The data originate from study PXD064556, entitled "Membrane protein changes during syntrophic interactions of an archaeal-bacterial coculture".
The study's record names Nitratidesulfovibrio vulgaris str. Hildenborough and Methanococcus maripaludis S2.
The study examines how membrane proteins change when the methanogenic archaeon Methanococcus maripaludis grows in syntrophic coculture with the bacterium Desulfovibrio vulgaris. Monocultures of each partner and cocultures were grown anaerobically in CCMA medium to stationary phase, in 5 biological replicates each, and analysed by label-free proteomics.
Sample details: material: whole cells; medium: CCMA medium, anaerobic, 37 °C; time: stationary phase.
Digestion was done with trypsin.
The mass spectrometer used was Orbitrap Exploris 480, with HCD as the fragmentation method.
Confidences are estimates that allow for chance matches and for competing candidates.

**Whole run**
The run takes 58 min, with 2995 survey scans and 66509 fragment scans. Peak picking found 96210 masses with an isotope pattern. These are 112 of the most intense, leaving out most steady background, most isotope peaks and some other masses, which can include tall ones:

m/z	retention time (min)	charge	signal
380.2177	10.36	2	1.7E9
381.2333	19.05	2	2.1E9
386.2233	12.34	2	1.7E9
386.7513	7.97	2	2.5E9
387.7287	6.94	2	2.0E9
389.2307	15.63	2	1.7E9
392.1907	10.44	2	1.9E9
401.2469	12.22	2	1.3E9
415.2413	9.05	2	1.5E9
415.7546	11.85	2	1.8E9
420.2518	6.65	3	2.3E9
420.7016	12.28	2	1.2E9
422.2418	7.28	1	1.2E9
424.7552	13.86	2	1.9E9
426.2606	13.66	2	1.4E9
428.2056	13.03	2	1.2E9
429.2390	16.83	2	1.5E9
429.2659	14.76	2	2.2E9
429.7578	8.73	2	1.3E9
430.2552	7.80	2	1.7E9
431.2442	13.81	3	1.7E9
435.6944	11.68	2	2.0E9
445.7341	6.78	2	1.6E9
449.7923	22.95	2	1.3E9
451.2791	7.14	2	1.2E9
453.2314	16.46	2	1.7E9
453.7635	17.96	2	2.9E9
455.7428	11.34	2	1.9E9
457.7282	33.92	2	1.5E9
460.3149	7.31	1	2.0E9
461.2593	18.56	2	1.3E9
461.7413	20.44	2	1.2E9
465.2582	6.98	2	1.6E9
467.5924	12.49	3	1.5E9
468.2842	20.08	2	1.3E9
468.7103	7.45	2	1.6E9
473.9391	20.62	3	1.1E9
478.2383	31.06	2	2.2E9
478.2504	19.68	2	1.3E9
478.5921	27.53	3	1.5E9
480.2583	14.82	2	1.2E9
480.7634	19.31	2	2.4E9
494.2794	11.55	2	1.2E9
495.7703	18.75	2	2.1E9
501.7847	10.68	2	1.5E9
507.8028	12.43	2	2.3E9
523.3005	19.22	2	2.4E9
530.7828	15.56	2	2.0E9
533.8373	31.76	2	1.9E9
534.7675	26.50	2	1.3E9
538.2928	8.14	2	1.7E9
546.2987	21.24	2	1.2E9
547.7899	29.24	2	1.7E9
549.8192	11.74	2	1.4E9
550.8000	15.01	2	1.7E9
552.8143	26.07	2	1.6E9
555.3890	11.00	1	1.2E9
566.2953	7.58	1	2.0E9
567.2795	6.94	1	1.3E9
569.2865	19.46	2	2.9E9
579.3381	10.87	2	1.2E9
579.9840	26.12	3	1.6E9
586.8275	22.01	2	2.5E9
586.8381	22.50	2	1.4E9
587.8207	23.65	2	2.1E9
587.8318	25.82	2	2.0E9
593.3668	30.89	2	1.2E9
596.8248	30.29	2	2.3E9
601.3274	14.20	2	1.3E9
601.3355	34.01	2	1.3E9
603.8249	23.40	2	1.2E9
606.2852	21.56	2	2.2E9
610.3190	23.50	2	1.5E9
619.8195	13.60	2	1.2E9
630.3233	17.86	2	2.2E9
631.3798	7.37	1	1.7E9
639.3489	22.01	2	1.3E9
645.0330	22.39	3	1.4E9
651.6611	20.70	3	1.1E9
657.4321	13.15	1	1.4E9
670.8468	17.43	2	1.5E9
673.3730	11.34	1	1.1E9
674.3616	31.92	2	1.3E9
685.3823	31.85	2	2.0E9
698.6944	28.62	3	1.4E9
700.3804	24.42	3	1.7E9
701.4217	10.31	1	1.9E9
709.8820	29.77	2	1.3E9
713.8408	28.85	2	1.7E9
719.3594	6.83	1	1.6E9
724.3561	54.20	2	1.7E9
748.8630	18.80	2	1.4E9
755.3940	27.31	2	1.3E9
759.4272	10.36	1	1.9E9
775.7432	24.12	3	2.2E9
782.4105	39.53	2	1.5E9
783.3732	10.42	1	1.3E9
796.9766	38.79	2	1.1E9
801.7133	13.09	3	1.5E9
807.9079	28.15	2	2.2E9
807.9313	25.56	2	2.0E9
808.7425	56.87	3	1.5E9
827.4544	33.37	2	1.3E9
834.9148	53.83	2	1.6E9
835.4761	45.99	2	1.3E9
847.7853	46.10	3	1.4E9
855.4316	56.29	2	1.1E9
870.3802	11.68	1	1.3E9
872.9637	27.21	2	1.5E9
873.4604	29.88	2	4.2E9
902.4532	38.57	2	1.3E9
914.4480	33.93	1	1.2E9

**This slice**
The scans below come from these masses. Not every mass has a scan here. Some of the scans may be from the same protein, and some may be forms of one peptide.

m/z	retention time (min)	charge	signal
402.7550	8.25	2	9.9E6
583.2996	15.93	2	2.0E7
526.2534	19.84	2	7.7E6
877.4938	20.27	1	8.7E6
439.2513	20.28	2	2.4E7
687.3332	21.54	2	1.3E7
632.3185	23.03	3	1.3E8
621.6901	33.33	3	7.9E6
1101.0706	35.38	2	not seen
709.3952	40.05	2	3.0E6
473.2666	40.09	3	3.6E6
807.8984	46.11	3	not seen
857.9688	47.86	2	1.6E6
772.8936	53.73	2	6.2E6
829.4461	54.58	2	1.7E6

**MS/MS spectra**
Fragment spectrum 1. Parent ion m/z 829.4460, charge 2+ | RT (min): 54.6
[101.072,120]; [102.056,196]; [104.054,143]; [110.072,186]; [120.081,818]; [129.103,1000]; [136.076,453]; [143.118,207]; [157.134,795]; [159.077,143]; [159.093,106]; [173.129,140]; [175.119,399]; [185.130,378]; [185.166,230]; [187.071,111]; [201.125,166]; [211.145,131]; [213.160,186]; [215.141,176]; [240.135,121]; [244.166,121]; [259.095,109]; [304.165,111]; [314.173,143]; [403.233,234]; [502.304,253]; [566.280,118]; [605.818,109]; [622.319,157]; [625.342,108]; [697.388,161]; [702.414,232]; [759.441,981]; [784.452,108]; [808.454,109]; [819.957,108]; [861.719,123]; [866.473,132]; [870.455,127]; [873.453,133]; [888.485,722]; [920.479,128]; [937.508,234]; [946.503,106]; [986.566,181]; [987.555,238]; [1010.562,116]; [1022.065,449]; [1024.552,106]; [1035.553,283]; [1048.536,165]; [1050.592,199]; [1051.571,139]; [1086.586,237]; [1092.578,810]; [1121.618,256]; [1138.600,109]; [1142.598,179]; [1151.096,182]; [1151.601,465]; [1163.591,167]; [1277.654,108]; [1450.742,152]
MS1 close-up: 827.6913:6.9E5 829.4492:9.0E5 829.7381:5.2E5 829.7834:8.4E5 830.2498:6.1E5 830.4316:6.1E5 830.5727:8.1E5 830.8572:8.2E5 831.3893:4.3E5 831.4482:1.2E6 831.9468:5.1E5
Ranked matches: unknown
Seems to contain ions of: AIEEPLRQIASNAGFEGSIVVER, 3+, precursor 829.11. Ions: y1 175.119, b2 185.130, b3 314.173, y3 403.233, y6 702.414, y7 759.441, y8 888.485, b8 937.508, y9 1035.553, b9 1050.592, y12 1277.654

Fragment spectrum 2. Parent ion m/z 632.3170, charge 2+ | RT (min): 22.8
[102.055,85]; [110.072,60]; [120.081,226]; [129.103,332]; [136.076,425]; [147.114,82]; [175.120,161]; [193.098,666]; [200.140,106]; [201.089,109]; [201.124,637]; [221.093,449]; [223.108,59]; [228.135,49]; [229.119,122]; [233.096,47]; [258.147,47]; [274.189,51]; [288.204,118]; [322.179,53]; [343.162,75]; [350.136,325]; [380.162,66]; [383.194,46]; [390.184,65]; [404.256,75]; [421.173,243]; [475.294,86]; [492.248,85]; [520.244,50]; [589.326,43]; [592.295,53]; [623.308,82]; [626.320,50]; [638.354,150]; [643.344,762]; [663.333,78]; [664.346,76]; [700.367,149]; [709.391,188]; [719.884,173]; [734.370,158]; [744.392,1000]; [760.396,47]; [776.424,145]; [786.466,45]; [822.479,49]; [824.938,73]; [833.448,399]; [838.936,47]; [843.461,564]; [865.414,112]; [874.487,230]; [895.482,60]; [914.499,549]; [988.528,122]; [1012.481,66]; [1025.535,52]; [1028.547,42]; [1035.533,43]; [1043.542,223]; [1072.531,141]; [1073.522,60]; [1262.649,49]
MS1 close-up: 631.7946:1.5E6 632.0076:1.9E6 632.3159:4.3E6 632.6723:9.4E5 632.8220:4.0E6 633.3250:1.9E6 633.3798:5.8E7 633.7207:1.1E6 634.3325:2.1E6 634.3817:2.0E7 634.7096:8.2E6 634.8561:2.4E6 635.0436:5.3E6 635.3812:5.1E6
Ranked matches:
- GYEAVTPEELR | 99%
Protein: VacJ lipoprotein, putative (DVU_1242, Q72CP1, Nitratidesulfovibrio vulgaris)
Peak labels:
y6	744.392
y5	643.344
a2	193.098
internal-VT	201.124
y7	843.461
y8	914.499
b2	221.093
immonium Y	136.076
b3	350.136
b4	421.173
y9	1043.542
y1	175.120
y2	288.204
internal-EA	201.089
immonium E	102.055
a5	492.248
precursor-18^2	623.308
y5^2	322.179
y9-18	1025.535
y5-17	626.320
b5	520.244
Apparently also in the isolation window: DLNLTRTEEIAYAKEK, 3+, precursor 632.01. Ions: y1 147.114, b2 229.119, b3 343.162, y5 638.354, y6 709.391, y7 822.479, b9 1072.531

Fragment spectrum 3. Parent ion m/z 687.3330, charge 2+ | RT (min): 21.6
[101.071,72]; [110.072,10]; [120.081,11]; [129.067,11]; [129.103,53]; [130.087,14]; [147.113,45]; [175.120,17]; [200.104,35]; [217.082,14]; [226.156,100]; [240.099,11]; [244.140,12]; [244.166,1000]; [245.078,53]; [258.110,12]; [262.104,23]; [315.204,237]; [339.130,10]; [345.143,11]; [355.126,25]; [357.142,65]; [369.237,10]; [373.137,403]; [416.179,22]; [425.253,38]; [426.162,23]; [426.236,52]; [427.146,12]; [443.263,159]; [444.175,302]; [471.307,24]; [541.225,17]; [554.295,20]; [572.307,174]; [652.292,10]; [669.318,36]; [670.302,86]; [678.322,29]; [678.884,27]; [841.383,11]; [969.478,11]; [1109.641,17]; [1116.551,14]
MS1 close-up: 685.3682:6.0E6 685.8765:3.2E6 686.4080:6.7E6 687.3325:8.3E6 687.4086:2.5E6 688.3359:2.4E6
Ranked matches:
- EQFKEFSEMAK | 90%
Protein: Uncharacterized protein (MMP0556, Q6LZR8, Methanococcus maripaludis)
Peak labels:
immonium Q	101.071
y1-18	129.103
y1	147.113
precursor-18^2	678.322
y9	1116.551
y1-17	130.087
b2	258.110
immonium F	120.081
b2-18	240.099
y8	969.478
y7	841.383

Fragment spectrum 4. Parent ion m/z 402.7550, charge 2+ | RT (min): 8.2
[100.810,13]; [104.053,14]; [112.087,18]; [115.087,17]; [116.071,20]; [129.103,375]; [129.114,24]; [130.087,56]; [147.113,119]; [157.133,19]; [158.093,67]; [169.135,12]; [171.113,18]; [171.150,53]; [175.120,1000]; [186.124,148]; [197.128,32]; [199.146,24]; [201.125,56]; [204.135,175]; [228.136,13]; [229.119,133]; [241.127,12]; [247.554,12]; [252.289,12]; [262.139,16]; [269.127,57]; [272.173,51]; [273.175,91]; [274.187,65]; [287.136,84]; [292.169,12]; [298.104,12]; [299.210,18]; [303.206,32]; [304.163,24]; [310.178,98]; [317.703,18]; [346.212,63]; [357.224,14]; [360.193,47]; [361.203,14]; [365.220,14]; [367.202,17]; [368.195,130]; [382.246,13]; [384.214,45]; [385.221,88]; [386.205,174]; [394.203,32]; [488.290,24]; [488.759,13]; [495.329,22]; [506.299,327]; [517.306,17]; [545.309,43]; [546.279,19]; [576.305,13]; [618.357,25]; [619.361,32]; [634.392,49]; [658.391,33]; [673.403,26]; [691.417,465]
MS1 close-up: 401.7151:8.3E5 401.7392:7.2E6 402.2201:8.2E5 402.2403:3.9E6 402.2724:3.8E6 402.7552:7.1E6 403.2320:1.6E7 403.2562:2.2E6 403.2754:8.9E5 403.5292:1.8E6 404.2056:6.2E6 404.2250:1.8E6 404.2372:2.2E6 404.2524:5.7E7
Ranked matches:
- IGKPVYK | 99%
Protein: VacJ lipoprotein, putative (DVU_1242, Q72CP1, Nitratidesulfovibrio vulgaris)
Peak labels:
y6	691.417
y1-18	129.103
y4	506.299
y1	147.113
y2	310.178
y6^2	346.212
y1-17	130.087
y5	634.392
internal-PVY	360.193
b6	658.391
y4-18	488.290
b5	495.329
b2	171.113
y5^2	317.703
b3	299.210
internal-GKPV	382.246
y2-18	292.169

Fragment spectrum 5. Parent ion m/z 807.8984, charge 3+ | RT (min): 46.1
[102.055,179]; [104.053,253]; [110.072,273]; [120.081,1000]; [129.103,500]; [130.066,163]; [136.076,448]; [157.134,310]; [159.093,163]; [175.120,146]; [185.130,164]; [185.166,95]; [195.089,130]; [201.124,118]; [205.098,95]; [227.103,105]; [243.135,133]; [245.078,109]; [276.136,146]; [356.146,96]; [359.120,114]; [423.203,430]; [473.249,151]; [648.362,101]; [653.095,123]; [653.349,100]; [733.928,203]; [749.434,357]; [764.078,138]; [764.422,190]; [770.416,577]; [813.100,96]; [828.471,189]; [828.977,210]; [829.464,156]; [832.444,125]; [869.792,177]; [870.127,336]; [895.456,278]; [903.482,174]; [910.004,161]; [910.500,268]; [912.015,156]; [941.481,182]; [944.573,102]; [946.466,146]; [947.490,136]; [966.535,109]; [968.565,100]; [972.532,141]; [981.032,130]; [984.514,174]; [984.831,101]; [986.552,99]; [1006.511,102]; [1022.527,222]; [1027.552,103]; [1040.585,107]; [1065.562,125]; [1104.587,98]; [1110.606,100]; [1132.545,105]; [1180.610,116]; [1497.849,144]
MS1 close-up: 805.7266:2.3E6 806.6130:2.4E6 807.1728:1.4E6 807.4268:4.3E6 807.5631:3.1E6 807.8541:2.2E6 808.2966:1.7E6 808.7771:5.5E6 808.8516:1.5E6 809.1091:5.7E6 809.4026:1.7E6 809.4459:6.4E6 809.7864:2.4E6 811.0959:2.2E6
Ranked matches: no peptide assigned

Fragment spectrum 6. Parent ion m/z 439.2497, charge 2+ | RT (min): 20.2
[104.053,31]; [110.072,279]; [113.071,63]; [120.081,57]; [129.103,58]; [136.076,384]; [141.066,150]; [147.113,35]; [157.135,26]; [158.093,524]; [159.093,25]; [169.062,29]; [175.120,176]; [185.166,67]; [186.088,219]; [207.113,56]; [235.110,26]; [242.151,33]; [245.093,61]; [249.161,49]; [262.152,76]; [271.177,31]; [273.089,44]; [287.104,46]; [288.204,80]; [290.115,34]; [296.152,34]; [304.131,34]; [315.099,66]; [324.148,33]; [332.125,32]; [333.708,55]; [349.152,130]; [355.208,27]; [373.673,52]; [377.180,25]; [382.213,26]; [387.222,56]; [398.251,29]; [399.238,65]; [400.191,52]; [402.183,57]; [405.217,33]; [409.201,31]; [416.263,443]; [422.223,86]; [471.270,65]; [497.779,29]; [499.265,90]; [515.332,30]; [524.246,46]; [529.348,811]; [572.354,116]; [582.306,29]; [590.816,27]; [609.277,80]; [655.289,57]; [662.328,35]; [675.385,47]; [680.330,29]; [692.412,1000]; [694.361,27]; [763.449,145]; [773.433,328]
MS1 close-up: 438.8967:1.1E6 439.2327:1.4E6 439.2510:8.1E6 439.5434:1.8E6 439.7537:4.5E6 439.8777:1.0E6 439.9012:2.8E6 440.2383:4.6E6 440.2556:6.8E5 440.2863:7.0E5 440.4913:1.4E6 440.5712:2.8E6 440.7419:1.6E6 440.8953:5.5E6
Ranked matches:
- NAYIQLR | 99%
Protein: VacJ lipoprotein, putative (DVU_1242, Q72CP1, Nitratidesulfovibrio vulgaris)
Peak labels:
y5	692.412
y4	529.348
a2	158.093
y3	416.263
immonium Y	136.076
b2	186.088
y1	175.120
y6	763.449
b3	349.152
y2	288.204
y3-17	399.238
internal-AY-28	207.113
y5-17	675.385
internal-YIQ	405.217
internal-IQ	242.151
b3-17	332.125
y2-17	271.177
b2-17	169.062
y3-18	398.251
internal-AY	235.110

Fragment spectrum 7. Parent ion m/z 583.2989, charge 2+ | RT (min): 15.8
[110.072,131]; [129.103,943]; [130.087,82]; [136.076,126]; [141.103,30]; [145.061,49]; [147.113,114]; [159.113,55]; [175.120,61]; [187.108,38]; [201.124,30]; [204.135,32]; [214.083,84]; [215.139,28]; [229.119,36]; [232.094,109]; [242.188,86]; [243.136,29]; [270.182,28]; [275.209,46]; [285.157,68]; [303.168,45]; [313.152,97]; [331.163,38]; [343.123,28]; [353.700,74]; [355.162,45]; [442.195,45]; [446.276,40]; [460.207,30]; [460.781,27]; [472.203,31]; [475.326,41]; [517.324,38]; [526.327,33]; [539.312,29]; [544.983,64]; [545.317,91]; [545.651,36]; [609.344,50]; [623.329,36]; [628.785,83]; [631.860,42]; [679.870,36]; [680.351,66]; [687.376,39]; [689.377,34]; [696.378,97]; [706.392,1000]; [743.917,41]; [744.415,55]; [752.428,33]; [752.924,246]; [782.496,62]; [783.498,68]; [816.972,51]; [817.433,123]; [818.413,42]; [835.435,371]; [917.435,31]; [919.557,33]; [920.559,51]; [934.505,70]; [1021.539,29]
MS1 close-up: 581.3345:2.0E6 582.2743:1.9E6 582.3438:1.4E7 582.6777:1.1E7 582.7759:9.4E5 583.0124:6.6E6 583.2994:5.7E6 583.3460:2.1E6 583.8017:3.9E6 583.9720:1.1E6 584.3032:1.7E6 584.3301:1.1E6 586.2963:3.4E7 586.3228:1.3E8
Ranked matches:
- SGSVEPYTAVR | 99%
Protein: VacJ lipoprotein, putative (DVU_1242, Q72CP1, Nitratidesulfovibrio vulgaris)
Peak labels:
y6	706.392
y7	835.435
immonium Y	136.076
b3	232.094
b4-18	313.152
b3-18	214.083
y6^2	353.700
y8	934.505
y1	175.120
internal-SV-28	159.113
y5	609.344
b2	145.061
b5-18	442.195
a4	303.168
y7-17	818.413
y4	446.276
internal-SV	187.108
b4	331.163
internal-VE	229.119
b5	460.207
internal-VE-28	201.124
y9	1021.539

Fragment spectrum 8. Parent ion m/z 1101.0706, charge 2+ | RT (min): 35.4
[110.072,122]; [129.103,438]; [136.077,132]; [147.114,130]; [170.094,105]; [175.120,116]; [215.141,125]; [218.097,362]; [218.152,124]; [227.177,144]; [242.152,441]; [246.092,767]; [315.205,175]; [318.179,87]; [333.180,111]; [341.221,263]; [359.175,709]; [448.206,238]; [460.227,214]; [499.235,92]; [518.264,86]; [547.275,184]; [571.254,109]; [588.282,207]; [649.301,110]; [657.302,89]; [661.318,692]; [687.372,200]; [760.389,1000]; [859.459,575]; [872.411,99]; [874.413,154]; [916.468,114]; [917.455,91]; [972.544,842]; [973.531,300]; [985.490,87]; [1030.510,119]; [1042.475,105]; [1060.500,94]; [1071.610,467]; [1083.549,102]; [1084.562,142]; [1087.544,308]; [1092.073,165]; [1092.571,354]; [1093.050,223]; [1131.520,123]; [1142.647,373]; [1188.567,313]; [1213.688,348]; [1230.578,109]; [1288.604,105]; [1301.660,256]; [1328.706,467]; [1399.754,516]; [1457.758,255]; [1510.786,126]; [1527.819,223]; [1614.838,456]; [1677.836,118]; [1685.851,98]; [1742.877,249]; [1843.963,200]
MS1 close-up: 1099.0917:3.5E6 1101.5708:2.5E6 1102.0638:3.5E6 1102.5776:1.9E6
Ranked matches: unassigned
Seems to contain ions of: NMITGASQADAAVLVVNVDDAK, 2+, precursor 1101.56. Ions: y1 147.114, y2 218.152, b2 246.092, b3 359.175, y4 448.206, y5 547.275, b6 588.282, y6 661.318, y7 760.389, b9 874.413, y10 1071.610, y11 1142.647, b13 1230.578, y13 1328.706, y16 1614.838

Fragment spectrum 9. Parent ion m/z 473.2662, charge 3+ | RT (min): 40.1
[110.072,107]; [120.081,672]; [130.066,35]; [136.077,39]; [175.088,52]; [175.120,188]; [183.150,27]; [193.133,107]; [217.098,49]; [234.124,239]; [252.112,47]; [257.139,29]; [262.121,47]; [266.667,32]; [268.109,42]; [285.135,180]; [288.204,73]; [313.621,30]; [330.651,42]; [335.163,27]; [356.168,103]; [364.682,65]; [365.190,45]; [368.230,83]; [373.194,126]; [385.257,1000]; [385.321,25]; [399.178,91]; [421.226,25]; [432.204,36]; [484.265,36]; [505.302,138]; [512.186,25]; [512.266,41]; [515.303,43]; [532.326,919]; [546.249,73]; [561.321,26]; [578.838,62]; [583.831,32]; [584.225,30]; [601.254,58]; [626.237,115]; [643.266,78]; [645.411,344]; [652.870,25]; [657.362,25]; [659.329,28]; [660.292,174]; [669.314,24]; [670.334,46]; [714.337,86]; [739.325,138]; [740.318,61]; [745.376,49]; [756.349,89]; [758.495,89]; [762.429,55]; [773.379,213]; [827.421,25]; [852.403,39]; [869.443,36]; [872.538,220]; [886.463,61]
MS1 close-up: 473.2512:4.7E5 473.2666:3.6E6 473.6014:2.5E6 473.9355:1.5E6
Ranked matches:
- NFFHNILFPLR | 99%
Protein: VacJ lipoprotein, putative (DVU_1242, Q72CP1, Nitratidesulfovibrio vulgaris)
Peak labels:
y3	385.257
y4	532.326
immonium F	120.081
y5	645.411
a2	234.124
y7	872.538
b6	773.379
y1	175.120
internal-FH	285.135
b5	660.292
y8^2	505.302
immonium H	110.072
y3^2	193.133
internal-FHN	399.178
b6-17	756.349
y6	758.495
y3-17	368.230
b5-17	643.266
b4	546.249
y2	288.204
y9^2	578.838
b7	886.463
a6	745.376
b2	262.121
internal-HN	252.112
y4-17	515.303
b5^2	330.651
internal-FHNI	512.266
internal-FFH	432.204
y4^2	266.667
internal-FH-28	257.139

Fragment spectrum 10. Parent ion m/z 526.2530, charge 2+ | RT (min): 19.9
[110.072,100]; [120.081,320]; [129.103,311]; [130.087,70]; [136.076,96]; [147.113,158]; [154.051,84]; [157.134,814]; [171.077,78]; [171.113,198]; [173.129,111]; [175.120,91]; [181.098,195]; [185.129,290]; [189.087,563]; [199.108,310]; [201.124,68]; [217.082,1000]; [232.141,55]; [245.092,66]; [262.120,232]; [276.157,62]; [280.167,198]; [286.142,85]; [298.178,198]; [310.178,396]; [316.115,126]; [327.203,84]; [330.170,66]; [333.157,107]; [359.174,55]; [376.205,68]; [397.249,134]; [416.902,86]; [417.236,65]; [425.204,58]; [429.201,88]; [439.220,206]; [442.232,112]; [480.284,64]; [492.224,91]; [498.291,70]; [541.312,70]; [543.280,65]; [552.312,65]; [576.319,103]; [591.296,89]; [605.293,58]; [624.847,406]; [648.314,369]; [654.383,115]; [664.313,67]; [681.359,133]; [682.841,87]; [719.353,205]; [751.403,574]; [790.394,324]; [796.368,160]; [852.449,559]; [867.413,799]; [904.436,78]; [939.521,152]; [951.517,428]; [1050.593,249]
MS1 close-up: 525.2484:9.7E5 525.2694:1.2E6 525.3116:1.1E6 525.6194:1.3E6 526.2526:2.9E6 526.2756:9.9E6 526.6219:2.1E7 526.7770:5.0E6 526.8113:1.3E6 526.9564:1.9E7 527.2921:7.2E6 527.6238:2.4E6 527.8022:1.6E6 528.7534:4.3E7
Ranked matches:
- FNAAGVEMGR | 90%
Protein: VacJ lipoprotein, putative (DVU_1242, Q72CP1, Nitratidesulfovibrio vulgaris)
Peak labels:
y6	648.314
y8	790.394
immonium F	120.081
b2	262.120
y7	719.353
b3	333.157
y4	492.224
y1	175.120
y5	591.296
y9	904.436
b2-17	245.092
y2	232.141
Apparently also in the isolation window: SEIPTVVTPTKDYK, 3+, precursor 526.62. Ions: y1 147.113, b2 217.082, y2 310.178, b3 330.170, y3 425.204, y6 751.403, y7 852.449, y8 951.517, y9 1050.593

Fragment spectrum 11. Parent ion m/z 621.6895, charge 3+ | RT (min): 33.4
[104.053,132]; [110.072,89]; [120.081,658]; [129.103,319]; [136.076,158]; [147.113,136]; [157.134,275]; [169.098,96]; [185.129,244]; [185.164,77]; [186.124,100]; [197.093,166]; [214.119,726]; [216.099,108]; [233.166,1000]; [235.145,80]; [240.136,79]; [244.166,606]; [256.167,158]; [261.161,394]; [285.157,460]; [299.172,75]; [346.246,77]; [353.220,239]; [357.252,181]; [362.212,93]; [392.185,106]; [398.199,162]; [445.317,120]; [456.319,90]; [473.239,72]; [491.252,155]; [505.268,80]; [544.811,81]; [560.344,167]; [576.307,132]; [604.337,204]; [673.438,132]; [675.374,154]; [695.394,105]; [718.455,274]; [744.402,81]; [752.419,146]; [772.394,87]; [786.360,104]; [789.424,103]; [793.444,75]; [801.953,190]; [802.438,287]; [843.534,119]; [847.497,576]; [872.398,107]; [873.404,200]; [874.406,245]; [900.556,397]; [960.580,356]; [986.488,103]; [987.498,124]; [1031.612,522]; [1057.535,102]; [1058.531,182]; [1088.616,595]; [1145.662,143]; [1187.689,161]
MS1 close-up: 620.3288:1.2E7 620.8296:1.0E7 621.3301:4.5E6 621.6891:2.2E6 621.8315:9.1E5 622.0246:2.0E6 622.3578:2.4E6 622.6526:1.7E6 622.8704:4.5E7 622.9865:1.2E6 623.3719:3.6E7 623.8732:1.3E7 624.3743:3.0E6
Ranked matches:
- FIVNTTVGMGGLIDVAKK | 99%
Protein: VacJ lipoprotein, putative (DVU_1242, Q72CP1, Nitratidesulfovibrio vulgaris)
Peak labels:
a2	233.166
immonium F	120.081
y11	1088.616
y9	900.556
b2	261.161
y1-18	129.103
y16^2	801.953
y5	560.344
y12	1187.689
y15^2	752.419
y1	147.113
immonium M	104.053
y4	445.317
y8	843.534
y14^2	695.394
y11^2	544.811
y3	346.246
y16-17^2	793.444

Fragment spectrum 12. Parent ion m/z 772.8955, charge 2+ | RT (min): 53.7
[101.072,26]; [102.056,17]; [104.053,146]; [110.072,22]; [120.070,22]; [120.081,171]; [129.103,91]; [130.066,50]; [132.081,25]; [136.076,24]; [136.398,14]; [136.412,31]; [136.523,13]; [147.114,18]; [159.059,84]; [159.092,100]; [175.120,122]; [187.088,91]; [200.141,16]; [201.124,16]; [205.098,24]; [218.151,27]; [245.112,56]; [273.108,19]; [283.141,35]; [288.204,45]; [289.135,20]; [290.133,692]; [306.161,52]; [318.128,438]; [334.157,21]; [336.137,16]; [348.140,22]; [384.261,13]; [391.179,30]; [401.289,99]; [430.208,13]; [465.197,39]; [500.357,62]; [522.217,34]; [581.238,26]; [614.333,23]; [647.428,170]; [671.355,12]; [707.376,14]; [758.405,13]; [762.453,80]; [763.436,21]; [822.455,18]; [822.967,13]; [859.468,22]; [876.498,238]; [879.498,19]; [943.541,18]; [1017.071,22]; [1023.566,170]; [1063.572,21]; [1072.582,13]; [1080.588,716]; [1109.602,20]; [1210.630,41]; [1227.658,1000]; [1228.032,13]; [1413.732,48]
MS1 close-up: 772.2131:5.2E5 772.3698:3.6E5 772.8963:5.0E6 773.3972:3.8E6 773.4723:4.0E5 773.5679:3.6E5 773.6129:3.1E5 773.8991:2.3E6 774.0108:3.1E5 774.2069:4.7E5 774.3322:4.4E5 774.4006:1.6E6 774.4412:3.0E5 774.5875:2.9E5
Ranked matches:
- MWFGFNDFVLLR | 99%
Protein: VacJ lipoprotein, putative (DVU_1242, Q72CP1, Nitratidesulfovibrio vulgaris)
Peak labels:
y10	1227.658
y9	1080.588
a2	290.133
b2	318.128
y7	876.498
immonium F	120.081
y5	647.428
y8	1023.566
immonium M	104.053
y1	175.120
immonium W	159.092
y3	401.289
y6	762.453
y4	500.357
internal-WF-28	306.161
y11	1413.732
y2	288.204
y10-17	1210.630
b3	465.197
b4	522.217
internal-WFG	391.179
internal-FG	205.098
y10^2	614.333
y7-17	859.468
internal-WF	334.157
y11^2	707.376
y3-17	384.261

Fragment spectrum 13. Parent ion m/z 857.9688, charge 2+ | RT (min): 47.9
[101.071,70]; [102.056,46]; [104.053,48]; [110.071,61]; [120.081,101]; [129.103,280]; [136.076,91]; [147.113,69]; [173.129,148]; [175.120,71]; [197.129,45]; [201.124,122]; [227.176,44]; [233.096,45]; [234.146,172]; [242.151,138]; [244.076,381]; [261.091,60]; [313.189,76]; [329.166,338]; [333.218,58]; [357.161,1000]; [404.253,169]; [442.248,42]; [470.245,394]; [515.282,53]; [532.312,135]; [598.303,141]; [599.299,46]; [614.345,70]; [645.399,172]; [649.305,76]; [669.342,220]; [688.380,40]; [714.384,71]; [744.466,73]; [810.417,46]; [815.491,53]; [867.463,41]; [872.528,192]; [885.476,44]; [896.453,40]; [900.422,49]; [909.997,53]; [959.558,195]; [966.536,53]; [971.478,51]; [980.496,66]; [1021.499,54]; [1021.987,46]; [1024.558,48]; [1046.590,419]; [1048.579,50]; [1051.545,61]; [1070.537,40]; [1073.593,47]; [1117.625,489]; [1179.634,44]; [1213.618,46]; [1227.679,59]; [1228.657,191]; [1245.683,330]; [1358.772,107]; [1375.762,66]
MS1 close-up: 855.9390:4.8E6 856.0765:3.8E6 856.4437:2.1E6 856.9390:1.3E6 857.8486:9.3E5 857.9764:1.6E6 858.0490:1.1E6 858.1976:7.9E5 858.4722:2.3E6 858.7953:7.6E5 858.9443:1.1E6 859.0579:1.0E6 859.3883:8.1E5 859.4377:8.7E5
Ranked matches:
- EETHFKQAVAGIKEK | 45%
Protein: Seryl-tRNA synthetase (HNP94_001160, A0A2L1C8S4, Methanococcus maripaludis), if the peptide is right
Peak labels:
y1-18	129.103
y6	645.399
y3	404.253
immonium F	120.081
y7	744.466
immonium Q	101.071
y1	147.113
immonium H	110.071
y8	815.491
b8	971.478
b7	900.422
a1	102.056
b9	1070.537

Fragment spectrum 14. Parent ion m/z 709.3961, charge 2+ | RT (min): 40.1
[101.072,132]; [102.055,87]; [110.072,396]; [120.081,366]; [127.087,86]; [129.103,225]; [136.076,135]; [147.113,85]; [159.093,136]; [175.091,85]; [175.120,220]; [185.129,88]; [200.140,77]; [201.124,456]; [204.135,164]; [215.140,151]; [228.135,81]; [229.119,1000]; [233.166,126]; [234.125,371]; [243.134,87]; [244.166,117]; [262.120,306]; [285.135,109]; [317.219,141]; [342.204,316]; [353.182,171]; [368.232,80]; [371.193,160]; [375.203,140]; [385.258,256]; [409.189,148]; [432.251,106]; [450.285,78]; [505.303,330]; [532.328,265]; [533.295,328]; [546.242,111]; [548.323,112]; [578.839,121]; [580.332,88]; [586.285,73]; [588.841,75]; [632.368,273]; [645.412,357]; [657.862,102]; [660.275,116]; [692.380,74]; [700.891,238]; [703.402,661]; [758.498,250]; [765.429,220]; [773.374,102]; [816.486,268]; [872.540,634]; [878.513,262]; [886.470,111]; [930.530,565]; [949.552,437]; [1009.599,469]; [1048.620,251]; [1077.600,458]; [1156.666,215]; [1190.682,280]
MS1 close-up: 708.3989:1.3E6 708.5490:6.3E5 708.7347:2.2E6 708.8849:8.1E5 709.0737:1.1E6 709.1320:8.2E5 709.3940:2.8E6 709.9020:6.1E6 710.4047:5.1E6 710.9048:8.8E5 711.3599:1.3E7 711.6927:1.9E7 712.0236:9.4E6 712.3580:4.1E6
The same neutral mass as scan 9, in a different charge state and at about the same time. Shared peaks include that scan's y1, y3, y4, y5, y6, y7, y8^2 and y9^2.
Ranked matches:
- NFFHNILFPLR | 99%
Protein: VacJ lipoprotein, putative (DVU_1242, Q72CP1, Nitratidesulfovibrio vulgaris)
Peak labels:
y7	872.540
y8	1009.599
immonium H	110.072
a2	234.125
immonium F	120.081
y5	645.412
y8^2	505.303
b2	262.120
y4	532.328
y3	385.258
y6	758.498
y1	175.120
y9	1156.666
b3	409.189
y9^2	578.839
b7	886.470
b6	773.374
y3-17	368.232

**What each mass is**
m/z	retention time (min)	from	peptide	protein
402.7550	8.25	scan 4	IGKPVYK	VacJ lipoprotein, putative (Q72CP1)
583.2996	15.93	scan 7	SGSVEPYTAVR	VacJ lipoprotein, putative (Q72CP1)
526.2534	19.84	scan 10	FNAAGVEMGR	VacJ lipoprotein, putative (Q72CP1)
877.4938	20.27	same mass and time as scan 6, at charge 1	NAYIQLR	VacJ lipoprotein, putative (Q72CP1)
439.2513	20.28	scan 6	NAYIQLR	VacJ lipoprotein, putative (Q72CP1)
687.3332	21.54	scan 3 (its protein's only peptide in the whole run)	EQFKEFSEMAK	Uncharacterized protein (Q6LZR8) (rests on one peptide)
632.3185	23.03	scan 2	GYEAVTPEELR	VacJ lipoprotein, putative (Q72CP1)
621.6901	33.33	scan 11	FIVNTTVGMGGLIDVAKK	VacJ lipoprotein, putative (Q72CP1)
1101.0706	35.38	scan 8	not assigned	-
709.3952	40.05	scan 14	NFFHNILFPLR	VacJ lipoprotein, putative (Q72CP1)
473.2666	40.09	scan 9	NFFHNILFPLR	VacJ lipoprotein, putative (Q72CP1)
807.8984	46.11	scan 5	not assigned	-
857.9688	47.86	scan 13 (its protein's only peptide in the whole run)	EETHFKQAVAGIKEK (only a guess)	Seryl-tRNA synthetase (A0A2L1C8S4), if the peptide is right (rests on one peptide)
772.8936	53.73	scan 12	MWFGFNDFVLLR	VacJ lipoprotein, putative (Q72CP1)
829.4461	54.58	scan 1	not assigned	-

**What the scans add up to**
- Scans 2, 4, 6, 7, 9, 10, 11, 12 and 14: 8 peptides of VacJ lipoprotein, putative (DVU_1242, Q72CP1, Nitratidesulfovibrio vulgaris). These scans cover residues 84-113, 118-128, 138-165 and 250-267 of its 273 residues.